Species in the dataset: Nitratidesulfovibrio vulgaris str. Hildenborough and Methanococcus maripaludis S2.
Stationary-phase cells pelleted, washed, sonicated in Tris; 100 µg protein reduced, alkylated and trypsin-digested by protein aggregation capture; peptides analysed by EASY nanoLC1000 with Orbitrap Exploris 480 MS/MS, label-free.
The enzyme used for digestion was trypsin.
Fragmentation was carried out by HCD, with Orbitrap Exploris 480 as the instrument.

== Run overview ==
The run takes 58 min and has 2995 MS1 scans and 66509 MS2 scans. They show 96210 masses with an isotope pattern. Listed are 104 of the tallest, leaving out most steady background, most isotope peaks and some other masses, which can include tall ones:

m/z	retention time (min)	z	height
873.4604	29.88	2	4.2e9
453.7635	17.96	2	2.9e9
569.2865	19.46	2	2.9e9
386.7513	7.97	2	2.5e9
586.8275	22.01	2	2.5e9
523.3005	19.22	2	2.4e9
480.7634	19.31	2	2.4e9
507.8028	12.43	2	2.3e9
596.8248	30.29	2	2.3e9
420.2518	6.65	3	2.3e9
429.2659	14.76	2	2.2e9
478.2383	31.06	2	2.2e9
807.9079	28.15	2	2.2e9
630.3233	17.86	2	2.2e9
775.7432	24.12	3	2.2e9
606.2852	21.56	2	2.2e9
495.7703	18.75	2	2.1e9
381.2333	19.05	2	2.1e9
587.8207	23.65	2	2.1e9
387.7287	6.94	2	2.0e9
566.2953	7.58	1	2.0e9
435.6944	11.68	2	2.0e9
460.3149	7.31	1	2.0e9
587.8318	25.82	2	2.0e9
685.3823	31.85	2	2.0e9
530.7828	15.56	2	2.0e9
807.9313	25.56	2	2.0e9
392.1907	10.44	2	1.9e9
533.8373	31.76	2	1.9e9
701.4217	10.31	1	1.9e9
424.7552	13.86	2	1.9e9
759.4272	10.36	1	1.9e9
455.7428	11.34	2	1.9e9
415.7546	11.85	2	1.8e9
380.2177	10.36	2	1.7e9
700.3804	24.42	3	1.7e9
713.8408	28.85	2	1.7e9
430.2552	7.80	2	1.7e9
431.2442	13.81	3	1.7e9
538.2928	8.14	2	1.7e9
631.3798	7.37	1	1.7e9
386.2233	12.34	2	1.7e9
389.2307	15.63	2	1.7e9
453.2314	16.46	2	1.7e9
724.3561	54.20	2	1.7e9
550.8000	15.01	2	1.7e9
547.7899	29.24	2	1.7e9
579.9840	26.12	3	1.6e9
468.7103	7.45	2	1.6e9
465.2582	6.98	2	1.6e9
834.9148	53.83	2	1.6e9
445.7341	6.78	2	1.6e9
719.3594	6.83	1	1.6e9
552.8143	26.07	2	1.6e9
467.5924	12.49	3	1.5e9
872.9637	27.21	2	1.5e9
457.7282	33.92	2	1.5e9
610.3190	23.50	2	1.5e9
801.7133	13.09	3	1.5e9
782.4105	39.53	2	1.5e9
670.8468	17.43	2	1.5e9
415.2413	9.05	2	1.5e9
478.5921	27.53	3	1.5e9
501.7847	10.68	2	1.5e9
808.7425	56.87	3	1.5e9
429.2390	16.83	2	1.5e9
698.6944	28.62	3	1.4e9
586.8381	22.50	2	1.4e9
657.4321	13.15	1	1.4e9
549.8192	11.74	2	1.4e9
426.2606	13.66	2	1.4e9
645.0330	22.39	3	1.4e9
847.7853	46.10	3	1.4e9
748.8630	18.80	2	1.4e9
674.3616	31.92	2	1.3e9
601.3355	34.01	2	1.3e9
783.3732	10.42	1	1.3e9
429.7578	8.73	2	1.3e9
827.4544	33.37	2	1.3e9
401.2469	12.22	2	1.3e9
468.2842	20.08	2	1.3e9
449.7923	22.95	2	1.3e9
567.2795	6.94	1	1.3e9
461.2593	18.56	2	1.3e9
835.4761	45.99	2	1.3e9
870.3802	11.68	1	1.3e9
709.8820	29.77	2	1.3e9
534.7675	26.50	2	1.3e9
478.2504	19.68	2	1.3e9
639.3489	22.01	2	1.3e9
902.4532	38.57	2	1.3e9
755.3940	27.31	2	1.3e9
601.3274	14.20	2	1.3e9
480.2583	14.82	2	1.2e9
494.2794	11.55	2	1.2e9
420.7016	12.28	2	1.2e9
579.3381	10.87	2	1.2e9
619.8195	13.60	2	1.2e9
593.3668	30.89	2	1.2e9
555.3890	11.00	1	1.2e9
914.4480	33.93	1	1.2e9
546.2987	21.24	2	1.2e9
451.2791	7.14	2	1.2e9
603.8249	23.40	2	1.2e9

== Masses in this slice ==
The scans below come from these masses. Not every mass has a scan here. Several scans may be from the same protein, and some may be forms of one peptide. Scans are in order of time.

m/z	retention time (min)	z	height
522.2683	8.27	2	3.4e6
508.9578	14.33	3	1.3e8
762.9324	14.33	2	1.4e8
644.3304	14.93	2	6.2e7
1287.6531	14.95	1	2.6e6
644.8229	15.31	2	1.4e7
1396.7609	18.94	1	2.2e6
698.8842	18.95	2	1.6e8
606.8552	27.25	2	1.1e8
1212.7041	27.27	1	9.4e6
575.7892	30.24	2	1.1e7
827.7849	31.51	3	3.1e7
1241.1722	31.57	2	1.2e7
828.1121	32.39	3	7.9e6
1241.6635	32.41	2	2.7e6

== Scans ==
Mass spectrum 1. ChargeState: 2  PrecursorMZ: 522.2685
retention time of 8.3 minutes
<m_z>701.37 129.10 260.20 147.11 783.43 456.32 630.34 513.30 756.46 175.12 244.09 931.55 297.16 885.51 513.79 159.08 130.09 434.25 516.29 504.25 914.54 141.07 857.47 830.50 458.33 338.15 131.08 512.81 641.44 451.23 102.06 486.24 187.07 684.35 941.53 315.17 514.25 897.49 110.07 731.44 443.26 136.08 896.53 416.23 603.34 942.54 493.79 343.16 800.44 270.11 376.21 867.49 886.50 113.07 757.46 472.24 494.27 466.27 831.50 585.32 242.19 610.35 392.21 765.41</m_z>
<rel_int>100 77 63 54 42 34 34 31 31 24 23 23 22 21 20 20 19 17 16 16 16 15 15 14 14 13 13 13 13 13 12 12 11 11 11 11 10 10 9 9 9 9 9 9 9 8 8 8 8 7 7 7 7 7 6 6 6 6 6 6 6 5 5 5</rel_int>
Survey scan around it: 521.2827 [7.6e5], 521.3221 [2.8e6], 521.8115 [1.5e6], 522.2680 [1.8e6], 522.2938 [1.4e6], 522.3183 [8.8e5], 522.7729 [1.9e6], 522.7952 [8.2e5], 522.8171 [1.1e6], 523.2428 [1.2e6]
Annotation:
ion	m/z
a2	159.08
y1	175.12
b2	187.07
b3	244.09
a4	315.17
b4	343.16
y8-NH3++	392.21
y5	516.29
y6	630.34
y7-NH3	684.35
y7	701.37
y8	800.44
y9	857.47
Sequence: ADGVANGQGVR [high, 99%]

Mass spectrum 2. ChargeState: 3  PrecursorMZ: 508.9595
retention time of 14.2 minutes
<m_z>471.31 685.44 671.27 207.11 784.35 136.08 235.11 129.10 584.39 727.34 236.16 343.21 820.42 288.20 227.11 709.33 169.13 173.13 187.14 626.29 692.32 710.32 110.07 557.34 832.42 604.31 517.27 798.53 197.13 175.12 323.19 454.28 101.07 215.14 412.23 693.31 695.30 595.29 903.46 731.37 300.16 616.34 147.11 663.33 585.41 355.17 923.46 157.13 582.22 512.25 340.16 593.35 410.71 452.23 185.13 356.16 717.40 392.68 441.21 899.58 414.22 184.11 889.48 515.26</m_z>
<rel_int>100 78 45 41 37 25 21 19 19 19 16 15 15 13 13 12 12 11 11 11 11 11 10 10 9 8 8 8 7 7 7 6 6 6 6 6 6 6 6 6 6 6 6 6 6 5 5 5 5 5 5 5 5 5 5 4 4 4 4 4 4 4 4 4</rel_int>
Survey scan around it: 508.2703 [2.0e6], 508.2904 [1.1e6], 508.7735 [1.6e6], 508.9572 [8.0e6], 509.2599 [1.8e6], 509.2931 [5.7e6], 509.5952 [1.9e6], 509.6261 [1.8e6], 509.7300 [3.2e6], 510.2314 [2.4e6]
Annotation:
ion	m/z
Imm-Q	101.07
y1-H2O	129.10
y1	147.11
a2	184.11
y4++	236.16
b3	340.16
b4	441.21
y4-NH3	454.28
y4	471.31
int. PQTGQ	512.25
y5	584.39
y11++	593.35
b6	626.29
y6	685.44
b7-H2O	709.33
b7-NH3	710.32
b7	727.34
y7	798.53
y8	899.58
b9-H2O	923.46
Sequence: NPQTGQTITIPARK [high, 99%]

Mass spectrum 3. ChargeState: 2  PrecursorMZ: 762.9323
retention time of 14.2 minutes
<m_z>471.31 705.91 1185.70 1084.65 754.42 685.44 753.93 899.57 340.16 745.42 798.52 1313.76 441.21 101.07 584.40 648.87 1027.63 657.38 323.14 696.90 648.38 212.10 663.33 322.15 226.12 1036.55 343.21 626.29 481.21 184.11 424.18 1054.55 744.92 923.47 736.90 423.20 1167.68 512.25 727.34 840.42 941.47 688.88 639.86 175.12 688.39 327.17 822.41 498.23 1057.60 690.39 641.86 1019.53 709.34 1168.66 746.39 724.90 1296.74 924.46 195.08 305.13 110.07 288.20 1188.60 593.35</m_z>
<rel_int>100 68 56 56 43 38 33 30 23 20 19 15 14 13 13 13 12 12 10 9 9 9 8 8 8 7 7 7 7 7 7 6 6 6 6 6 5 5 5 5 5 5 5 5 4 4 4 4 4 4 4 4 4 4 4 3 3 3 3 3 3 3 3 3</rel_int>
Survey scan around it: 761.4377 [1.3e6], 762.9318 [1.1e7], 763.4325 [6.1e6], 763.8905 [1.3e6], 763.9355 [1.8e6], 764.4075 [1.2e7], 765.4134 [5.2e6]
The same neutral mass as scan 2, at another charge and at about the same time. Recurring here: that scan's b4, b6, b7, y4, y6, y7, y8 and y11++.
Annotation:
ion	m/z
Imm-Q	101.07
a2	184.11
b2-NH3	195.08
b2	212.10
int. PQ	226.12
b3-H2O	322.15
b3-NH3	323.14
int. PQT	327.17
b3	340.16
b4-H2O	423.20
b4-NH3	424.18
b4	441.21
y4	471.31
b5-NH3	481.21
b5	498.23
int. PQTGQ	512.25
y11++	593.35
b6	626.29
y12-H2O++	648.38
y12-NH3++	648.87
y12++	657.38
y6	685.44
y13-H2O++	696.90
y13++	705.91
b7-H2O	709.34
b7	727.34
precursor-H2O++	753.93
precursor-NH3++	754.42
y7	798.52
b8-H2O	822.41
b8	840.42
y8	899.57
b9-H2O	923.47
b9	941.47
y9	1027.63
b10-H2O	1036.55
b10	1054.55
y10	1084.65
y11-H2O	1167.68
y11	1185.70
y12-NH3	1296.74
y12	1313.76
Sequence: NPQTGQTITIPARK [high, 99%]

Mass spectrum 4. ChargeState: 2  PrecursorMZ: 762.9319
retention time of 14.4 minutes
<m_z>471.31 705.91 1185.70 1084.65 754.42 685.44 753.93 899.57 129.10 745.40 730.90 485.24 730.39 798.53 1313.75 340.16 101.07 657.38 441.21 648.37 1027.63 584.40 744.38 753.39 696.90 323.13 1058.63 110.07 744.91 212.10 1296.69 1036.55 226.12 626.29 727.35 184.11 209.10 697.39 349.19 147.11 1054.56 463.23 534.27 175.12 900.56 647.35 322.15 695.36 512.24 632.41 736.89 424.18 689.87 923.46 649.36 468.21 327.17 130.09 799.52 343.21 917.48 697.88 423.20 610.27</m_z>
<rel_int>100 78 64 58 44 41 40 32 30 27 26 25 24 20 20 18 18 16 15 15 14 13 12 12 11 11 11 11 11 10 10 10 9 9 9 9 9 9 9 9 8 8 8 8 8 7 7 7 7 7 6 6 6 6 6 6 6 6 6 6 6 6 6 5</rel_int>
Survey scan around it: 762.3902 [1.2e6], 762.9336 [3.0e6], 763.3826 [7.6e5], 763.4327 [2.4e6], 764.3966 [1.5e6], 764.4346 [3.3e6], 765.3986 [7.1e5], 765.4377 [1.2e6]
Same precursor as scan 3 and at about the same time. Recurring here: that scan's y7, y8, y9, y10, y11, y12, y12++ and y13++.
Annotation:
ion	m/z
Imm-Q	101.07
y1-H2O	129.10
y1-NH3	130.09
y1	147.11
a2	184.11
b2	212.10
int. PQ	226.12
b3-H2O	322.15
b3-NH3	323.13
int. PQT	327.17
b3	340.16
b4-H2O	423.20
b4-NH3	424.18
b4	441.21
y4	471.31
y5	584.40
b6	626.29
y12-H2O++	648.37
y12++	657.38
y6	685.44
y13-H2O++	696.90
y13-NH3++	697.39
y13++	705.91
b7	727.35
precursor-H2O++	753.93
precursor-NH3++	754.42
y7	798.53
y8	899.57
b9-H2O	923.46
y9	1027.63
b10-H2O	1036.55
b10	1054.56
y10	1084.65
y11	1185.70
y12	1313.75
Sequence: NPQTGQTITIPARK [high, 99%]

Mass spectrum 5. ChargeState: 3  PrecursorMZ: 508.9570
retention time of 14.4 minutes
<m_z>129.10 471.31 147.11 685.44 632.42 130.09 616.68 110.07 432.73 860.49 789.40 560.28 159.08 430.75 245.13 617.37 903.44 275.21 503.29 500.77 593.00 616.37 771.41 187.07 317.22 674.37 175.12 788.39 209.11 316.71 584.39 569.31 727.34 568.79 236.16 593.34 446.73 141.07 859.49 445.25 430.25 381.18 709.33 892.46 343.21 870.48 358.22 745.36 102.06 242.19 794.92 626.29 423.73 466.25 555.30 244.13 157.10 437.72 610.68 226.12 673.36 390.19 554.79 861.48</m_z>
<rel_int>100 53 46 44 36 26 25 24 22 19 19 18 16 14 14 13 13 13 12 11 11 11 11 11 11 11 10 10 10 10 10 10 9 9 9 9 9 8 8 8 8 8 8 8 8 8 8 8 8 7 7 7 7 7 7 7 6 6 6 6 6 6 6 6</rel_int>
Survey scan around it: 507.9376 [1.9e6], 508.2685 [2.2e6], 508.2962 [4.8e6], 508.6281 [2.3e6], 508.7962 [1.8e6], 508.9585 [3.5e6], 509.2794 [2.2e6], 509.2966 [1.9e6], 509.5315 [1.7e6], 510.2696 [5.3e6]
Same neutral mass as scan 4, in a different charge state and at about the same time. Shared peaks include that scan's b6, b7, y1, y4, y5 and y6.
Annotation:
ion	m/z
y1-H2O	129.10
y1-NH3	130.09
y1	147.11
y4++	236.16
y4	471.31
precursor-NH3+++	503.29
y5	584.39
b6	626.29
y6	685.44
b7-H2O	709.33
b7	727.34
Sequence: NPQTGQTITIPARK [high, 99%]
Apparently also in the isolation window: LNDIDNVGR [z=2] - y1 175.12, y4 445.25, y5 560.28, y6 673.36, y7 788.39

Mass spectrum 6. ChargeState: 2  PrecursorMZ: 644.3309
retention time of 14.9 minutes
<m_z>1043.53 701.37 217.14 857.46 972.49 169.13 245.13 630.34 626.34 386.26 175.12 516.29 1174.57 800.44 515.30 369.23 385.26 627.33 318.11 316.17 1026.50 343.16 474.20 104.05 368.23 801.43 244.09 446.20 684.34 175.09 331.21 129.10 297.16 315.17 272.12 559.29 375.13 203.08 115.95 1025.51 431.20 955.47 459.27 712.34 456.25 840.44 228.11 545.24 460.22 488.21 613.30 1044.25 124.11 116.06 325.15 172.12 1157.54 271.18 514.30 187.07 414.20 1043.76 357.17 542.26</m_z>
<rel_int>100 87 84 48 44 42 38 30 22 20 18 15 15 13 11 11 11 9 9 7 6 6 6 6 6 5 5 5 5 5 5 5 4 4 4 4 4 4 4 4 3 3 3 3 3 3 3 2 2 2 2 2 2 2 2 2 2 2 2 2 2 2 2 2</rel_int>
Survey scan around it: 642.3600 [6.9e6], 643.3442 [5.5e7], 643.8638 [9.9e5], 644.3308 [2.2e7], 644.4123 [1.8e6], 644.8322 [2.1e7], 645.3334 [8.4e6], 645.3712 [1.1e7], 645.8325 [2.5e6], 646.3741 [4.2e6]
Against scan 1, this peptide measures about 244.12 Da heavier. Shared peaks include that scan's y1, y5, y6, y7, y8 and y9. Moved by the same mass: that scan's b2 to 431.20 (b4 here).
Annotation:
ion	m/z
Imm-M	104.05
int. MA-CO	175.09
y1	175.12
int. AD	187.07
int. MA	203.08
a2	217.14
int. ADG	244.09
b2	245.13
int. DGV	272.12
b3	316.17
int. MAD	318.11
y3	331.21
int. ADGV	343.16
int. MADG	375.13
b4	431.20
y4	459.27
y5	516.29
y6-NH3	613.30
y6	630.34
y7-NH3	684.34
y7	701.37
y8	800.44
y9-NH3	840.44
y9	857.46
y10-NH3	955.47
y10	972.49
y11-NH3	1026.50
y11	1043.53
y12-NH3	1157.54
y12	1174.57
Sequence: IMADGVANGQGVR [high, 99%]

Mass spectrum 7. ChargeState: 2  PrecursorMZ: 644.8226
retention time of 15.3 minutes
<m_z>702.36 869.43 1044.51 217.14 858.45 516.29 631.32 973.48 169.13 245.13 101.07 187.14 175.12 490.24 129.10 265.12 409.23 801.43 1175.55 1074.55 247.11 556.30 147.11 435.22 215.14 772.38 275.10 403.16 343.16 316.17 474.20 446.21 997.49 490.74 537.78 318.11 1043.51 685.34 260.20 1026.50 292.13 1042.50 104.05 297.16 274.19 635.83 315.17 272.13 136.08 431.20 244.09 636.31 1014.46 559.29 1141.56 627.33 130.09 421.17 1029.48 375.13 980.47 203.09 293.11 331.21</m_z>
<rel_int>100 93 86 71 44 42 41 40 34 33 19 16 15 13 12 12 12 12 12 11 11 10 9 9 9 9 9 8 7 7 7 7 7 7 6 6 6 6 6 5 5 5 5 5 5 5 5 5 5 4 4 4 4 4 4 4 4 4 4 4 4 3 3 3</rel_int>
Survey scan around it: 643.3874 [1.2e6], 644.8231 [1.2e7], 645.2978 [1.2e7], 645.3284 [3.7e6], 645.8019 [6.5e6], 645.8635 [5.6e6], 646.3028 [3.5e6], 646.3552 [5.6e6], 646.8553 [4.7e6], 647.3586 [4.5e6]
Against scan 6, this peptide measures about 0.98 Da heavier. Shared peaks include that scan's b2, b3, b4, y1, y3 and y5. Moved by the same mass: scan 6's y6 to 631.32, y7 to 702.36, y8 to 801.43, y9 to 858.45, y10 to 973.48.
Annotation:
ion	m/z
Imm-Q	101.07
Imm-M	104.05
y1	175.12
int. MA	203.09
a2	217.14
int. ADG	244.09
b2	245.13
int. DGV	272.13
y2	274.19
b3	316.17
int. MAD	318.11
y3	331.21
int. ADGV	343.16
b4	431.20
y5	516.29
y6	631.32
precursor-NH3++	636.31
y7	702.36
y8	801.43
y9	858.45
y10	973.48
y11-H2O	1026.50
y11	1044.51
y12	1175.55
Sequence: IMADGVAN(+0.98)GQGVR [high, 99%]

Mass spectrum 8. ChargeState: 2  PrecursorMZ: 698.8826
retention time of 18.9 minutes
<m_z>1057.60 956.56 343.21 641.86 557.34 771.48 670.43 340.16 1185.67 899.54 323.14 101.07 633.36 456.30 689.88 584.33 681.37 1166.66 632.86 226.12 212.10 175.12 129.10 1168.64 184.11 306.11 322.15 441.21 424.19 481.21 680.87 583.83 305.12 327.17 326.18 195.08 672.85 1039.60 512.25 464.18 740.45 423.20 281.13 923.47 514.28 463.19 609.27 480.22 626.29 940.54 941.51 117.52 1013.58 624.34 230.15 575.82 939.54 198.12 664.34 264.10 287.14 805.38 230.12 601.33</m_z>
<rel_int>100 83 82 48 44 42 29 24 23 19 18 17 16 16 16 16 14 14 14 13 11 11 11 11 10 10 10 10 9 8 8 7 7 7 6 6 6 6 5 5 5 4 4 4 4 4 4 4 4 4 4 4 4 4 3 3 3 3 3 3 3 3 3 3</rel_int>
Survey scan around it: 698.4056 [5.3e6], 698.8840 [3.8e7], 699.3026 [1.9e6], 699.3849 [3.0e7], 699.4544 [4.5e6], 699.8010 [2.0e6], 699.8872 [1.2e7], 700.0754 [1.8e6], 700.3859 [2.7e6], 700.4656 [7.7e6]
Compared with scan 5, this peptide measures about 128.10 Da lighter. Recurring here: that scan's b6. Moved by the same mass: that scan's y4 to 343.21 (y3 here), y5 to 456.30 (y4 here), y6 to 557.34 (y5 here).
Annotation:
ion	m/z
Imm-Q	101.07
y1	175.12
a2	184.11
b2-NH3	195.08
int. PQ-CO	198.12
b2	212.10
int. PQ	226.12
int. QT	230.12
int. QTG	287.14
b3-H2O	322.15
b3-NH3	323.14
y3-NH3	326.18
int. PQT	327.17
b3	340.16
y3	343.21
b4-H2O	423.20
b4-NH3	424.19
b4	441.21
y4	456.30
b5-H2O	480.22
b5-NH3	481.21
int. PQTGQ	512.25
y5	557.34
y11-H2O++	584.33
b6-NH3	609.27
b6	626.29
y12-H2O++	632.86
y12-H2O++ isotope	633.36
y12++	641.86
y6	670.43
precursor-H2O++	689.88
y7	771.48
y8	899.54
b9-H2O	923.47
y9-NH3	939.54
y9-NH3 isotope	940.54
y9	956.56
y10-H2O	1039.60
y10	1057.60
y11-NH3	1168.64
y11	1185.67
Sequence: NPQTGQTITIPAR [high, 99%]

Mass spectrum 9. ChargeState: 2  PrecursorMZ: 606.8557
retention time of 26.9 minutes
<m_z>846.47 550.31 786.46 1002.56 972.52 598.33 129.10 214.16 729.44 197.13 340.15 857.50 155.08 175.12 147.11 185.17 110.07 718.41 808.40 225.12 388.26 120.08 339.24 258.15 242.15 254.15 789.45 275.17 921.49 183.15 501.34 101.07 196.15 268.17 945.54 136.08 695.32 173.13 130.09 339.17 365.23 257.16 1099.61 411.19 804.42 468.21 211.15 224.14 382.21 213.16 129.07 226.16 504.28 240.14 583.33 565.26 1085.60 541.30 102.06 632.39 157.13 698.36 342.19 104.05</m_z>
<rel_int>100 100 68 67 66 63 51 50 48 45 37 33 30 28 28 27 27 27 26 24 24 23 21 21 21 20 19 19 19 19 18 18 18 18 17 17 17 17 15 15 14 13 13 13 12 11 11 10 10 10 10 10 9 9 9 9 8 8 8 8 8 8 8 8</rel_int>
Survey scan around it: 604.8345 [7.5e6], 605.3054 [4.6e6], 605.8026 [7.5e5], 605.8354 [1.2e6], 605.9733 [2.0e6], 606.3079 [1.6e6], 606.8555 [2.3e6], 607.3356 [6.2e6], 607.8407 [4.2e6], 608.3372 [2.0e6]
Annotation:
ion	m/z
Imm-E	102.06
y1	175.12
a2	183.15
b2	211.15
int. GAL	242.15
int. PGV	254.15
b3	268.17
int. PGVGA	382.21
y4	504.28
y11-H2O++	541.30
y11++	550.31
y6	718.41
y7	789.45
y8	846.47
y9	945.54
y10	1002.56
y11	1099.61
Sequence: LPGVGALTVTER [high, 99%]

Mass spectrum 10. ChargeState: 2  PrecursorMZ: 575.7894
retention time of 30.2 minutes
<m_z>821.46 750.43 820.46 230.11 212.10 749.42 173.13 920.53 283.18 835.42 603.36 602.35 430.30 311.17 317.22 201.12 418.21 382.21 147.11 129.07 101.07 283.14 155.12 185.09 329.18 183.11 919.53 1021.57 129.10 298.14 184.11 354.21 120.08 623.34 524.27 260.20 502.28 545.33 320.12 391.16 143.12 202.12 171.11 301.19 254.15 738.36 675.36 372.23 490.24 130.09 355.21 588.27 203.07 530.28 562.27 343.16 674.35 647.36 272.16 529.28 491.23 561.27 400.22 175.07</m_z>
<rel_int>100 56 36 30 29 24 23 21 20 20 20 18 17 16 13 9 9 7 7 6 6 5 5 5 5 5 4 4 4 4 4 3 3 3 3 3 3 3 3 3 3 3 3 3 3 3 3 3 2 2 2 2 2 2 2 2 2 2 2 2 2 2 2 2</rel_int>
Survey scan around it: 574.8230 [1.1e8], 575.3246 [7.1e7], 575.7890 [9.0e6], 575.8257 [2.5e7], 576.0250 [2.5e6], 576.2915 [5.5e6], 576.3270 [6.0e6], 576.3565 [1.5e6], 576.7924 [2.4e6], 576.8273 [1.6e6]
Annotation:
ion	m/z
Imm-F	120.08
y1-H2O	129.10
y1-NH3	130.09
y1	147.11
a2	175.07
b2	203.07
b3-H2O	298.14
y7++	418.21
y4	524.27
y5	623.34
y6	738.36
y7	835.42
Sequence: DSLPDVFETK [fairly high, 90%]
Apparently also in the isolation window: GATVAFGDIGLK [z=2] - b2 129.07, b3 230.11, y2 260.20, y3 317.22, b4 329.18, b5 400.22, y4 430.30, y5 545.33, y6 602.35, y7 749.42, y8 820.46, y9 919.53

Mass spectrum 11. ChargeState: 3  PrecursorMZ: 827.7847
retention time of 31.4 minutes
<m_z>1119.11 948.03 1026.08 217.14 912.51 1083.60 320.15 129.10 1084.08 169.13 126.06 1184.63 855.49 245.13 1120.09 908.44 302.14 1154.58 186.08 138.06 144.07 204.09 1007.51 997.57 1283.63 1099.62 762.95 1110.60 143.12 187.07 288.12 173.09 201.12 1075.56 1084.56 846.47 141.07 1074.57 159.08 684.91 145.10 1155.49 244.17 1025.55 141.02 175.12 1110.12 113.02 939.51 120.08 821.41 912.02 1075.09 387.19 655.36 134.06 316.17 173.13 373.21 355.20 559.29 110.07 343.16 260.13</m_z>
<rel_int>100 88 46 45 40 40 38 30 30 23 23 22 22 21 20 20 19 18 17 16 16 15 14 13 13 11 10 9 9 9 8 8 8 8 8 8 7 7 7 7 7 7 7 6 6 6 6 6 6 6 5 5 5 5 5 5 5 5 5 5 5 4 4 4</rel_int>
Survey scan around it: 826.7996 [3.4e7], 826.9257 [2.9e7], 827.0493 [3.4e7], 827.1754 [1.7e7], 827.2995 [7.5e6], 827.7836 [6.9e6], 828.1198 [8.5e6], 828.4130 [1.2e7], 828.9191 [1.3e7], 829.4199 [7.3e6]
Relative to scan 6, this peptide measures about 1193.69 Da heavier. The peaks in common include scan 6's b2, b3 and y1.
Annotation:
ion	m/z
int. AD-CO	159.08
int. TV-CO	173.13
y1	175.12
int. AD	187.07
int. TV	201.12
a2	217.14
b2	245.13
b3	316.17
int. ADGV	343.16
y13++	684.91
y15++	762.95
y8	846.47
y17++	855.49
y18++	912.51
y19-NH3++	939.51
y19++	948.03
y20++	997.57
y21++	1026.08
y22++	1083.60
y11	1099.62
y23-NH3++	1110.60
y23++	1119.11
y24++	1184.63
Sequence: IMADGVANGQGVRLPGVGALTVTER [high, 99%]
Apparently also in the isolation window: TASLEFVSYEVGEPK [z=2] - b2 173.09, y2 244.17, b3 260.13, b4 373.21, y7 821.41, y8 908.44, y9 1007.51, y10 1154.58, b12 1283.63

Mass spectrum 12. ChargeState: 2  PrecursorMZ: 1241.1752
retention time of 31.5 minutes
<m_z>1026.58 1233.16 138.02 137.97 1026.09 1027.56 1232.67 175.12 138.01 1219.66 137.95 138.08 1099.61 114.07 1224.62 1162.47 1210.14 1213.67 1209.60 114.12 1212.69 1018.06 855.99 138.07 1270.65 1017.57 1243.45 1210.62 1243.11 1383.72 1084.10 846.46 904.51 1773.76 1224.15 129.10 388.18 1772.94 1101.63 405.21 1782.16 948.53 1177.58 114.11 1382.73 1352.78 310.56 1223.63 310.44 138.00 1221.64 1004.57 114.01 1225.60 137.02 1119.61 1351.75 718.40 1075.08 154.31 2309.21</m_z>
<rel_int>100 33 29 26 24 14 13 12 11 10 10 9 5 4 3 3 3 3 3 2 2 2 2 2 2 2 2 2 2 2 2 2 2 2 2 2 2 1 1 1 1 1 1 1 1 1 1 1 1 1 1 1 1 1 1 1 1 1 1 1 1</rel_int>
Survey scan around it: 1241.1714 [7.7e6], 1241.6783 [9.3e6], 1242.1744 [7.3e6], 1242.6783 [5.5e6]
Same neutral mass as scan 11, at another charge and at about the same time. The peaks in common include that scan's y1, y8, y11 and y21++.
Annotation:
ion	m/z
y1	175.12
y3-NH3	388.18
y3	405.21
y6	718.40
y8	846.46
y21-NH3++	1017.57
y21++	1026.09
y22-NH3++	1075.08
y11	1099.61
y12	1212.69
precursor-NH3++	1232.67
precursor-NH3++ isotope	1233.16
y13-NH3	1351.75
b14	1382.73
b14 isotope	1383.72
Sequence: IMADGVANGQGVRLPGVGALTVTER [fairly high, 90%]

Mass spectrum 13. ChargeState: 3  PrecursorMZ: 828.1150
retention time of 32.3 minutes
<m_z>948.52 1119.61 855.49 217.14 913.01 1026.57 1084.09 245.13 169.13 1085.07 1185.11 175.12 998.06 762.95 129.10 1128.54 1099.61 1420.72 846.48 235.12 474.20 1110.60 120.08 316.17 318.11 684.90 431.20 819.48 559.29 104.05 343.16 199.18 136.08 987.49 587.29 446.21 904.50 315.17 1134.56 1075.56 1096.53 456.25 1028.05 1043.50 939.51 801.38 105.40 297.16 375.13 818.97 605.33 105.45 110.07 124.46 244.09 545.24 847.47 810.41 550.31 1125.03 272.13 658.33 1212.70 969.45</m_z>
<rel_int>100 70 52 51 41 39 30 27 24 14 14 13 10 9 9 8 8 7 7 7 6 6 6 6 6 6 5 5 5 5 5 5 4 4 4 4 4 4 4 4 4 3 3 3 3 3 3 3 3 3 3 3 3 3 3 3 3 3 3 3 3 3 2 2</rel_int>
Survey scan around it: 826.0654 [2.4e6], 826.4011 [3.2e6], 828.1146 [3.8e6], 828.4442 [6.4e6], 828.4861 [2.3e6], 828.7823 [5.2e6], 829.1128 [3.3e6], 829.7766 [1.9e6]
Compared with scan 12, this peptide measures about 0.99 Da heavier. Recurring here: scan 12's y1, y8, y11 and y12. Shifted by that mass, divided by the ion's charge: scan 12's y21++ to 1026.57.
Annotation:
ion	m/z
Imm-M	104.05
y1	175.12
a2	217.14
int. ADG	244.09
b2	245.13
int. DGV	272.13
b3	316.17
int. MAD	318.11
int. ADGV	343.16
b4	431.20
y11++	550.31
a6	559.29
b6	587.29
y5	605.33
b7	658.33
y13++	684.90
y15++	762.95
b17-NH3++	810.41
y8	846.48
y17++	855.49
y18-NH3++	904.50
y18++	913.01
b20++	939.51
y19++	948.52
y20++	998.06
y21++	1026.57
y22-NH3++	1075.56
y22++	1084.09
b12-H2O	1096.53
y11	1099.61
y23-H2O++	1110.60
y23++	1119.61
y24++	1185.11
y12	1212.70
Sequence: IMADGVAN(+0.98)GQGVRLPGVGALTVTER [high, 99%]

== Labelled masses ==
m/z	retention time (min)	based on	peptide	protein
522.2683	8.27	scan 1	ADGVANGQGVR	hup-4
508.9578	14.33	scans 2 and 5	NPQTGQTITIPARK	hup-4
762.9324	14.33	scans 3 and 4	NPQTGQTITIPARK	hup-4
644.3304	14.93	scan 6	IMADGVANGQGVR	hup-4
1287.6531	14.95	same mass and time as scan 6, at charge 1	IMADGVANGQGVR	hup-4
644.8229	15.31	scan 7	IMADGVAN(+0.98)GQGVR	hup-4
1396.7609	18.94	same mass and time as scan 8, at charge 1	NPQTGQTITIPAR	hup-4
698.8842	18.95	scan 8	NPQTGQTITIPAR	hup-4
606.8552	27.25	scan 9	LPGVGALTVTER	hup-4
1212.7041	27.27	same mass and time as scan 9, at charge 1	LPGVGALTVTER	hup-4
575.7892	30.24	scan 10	DSLPDVFETK	hup-4
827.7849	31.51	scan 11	IMADGVANGQGVRLPGVGALTVTER	hup-4
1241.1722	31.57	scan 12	IMADGVANGQGVRLPGVGALTVTER	hup-4
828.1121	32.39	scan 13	IMADGVAN(+0.98)GQGVRLPGVGALTVTER	hup-4
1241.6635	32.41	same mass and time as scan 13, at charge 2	IMADGVAN(+0.98)GQGVRLPGVGALTVTER	hup-4

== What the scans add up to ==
- Scans 1, 2, 3, 4, 5, 6, 7, 8, 9, 10, 11, 12 and 13: 7 peptides of DNA-binding protein HU (hup-4, Q725K7, Nitratidesulfovibrio vulgaris). These scans cover residues 13-22, 35-59 and 66-79 of its 95 residues.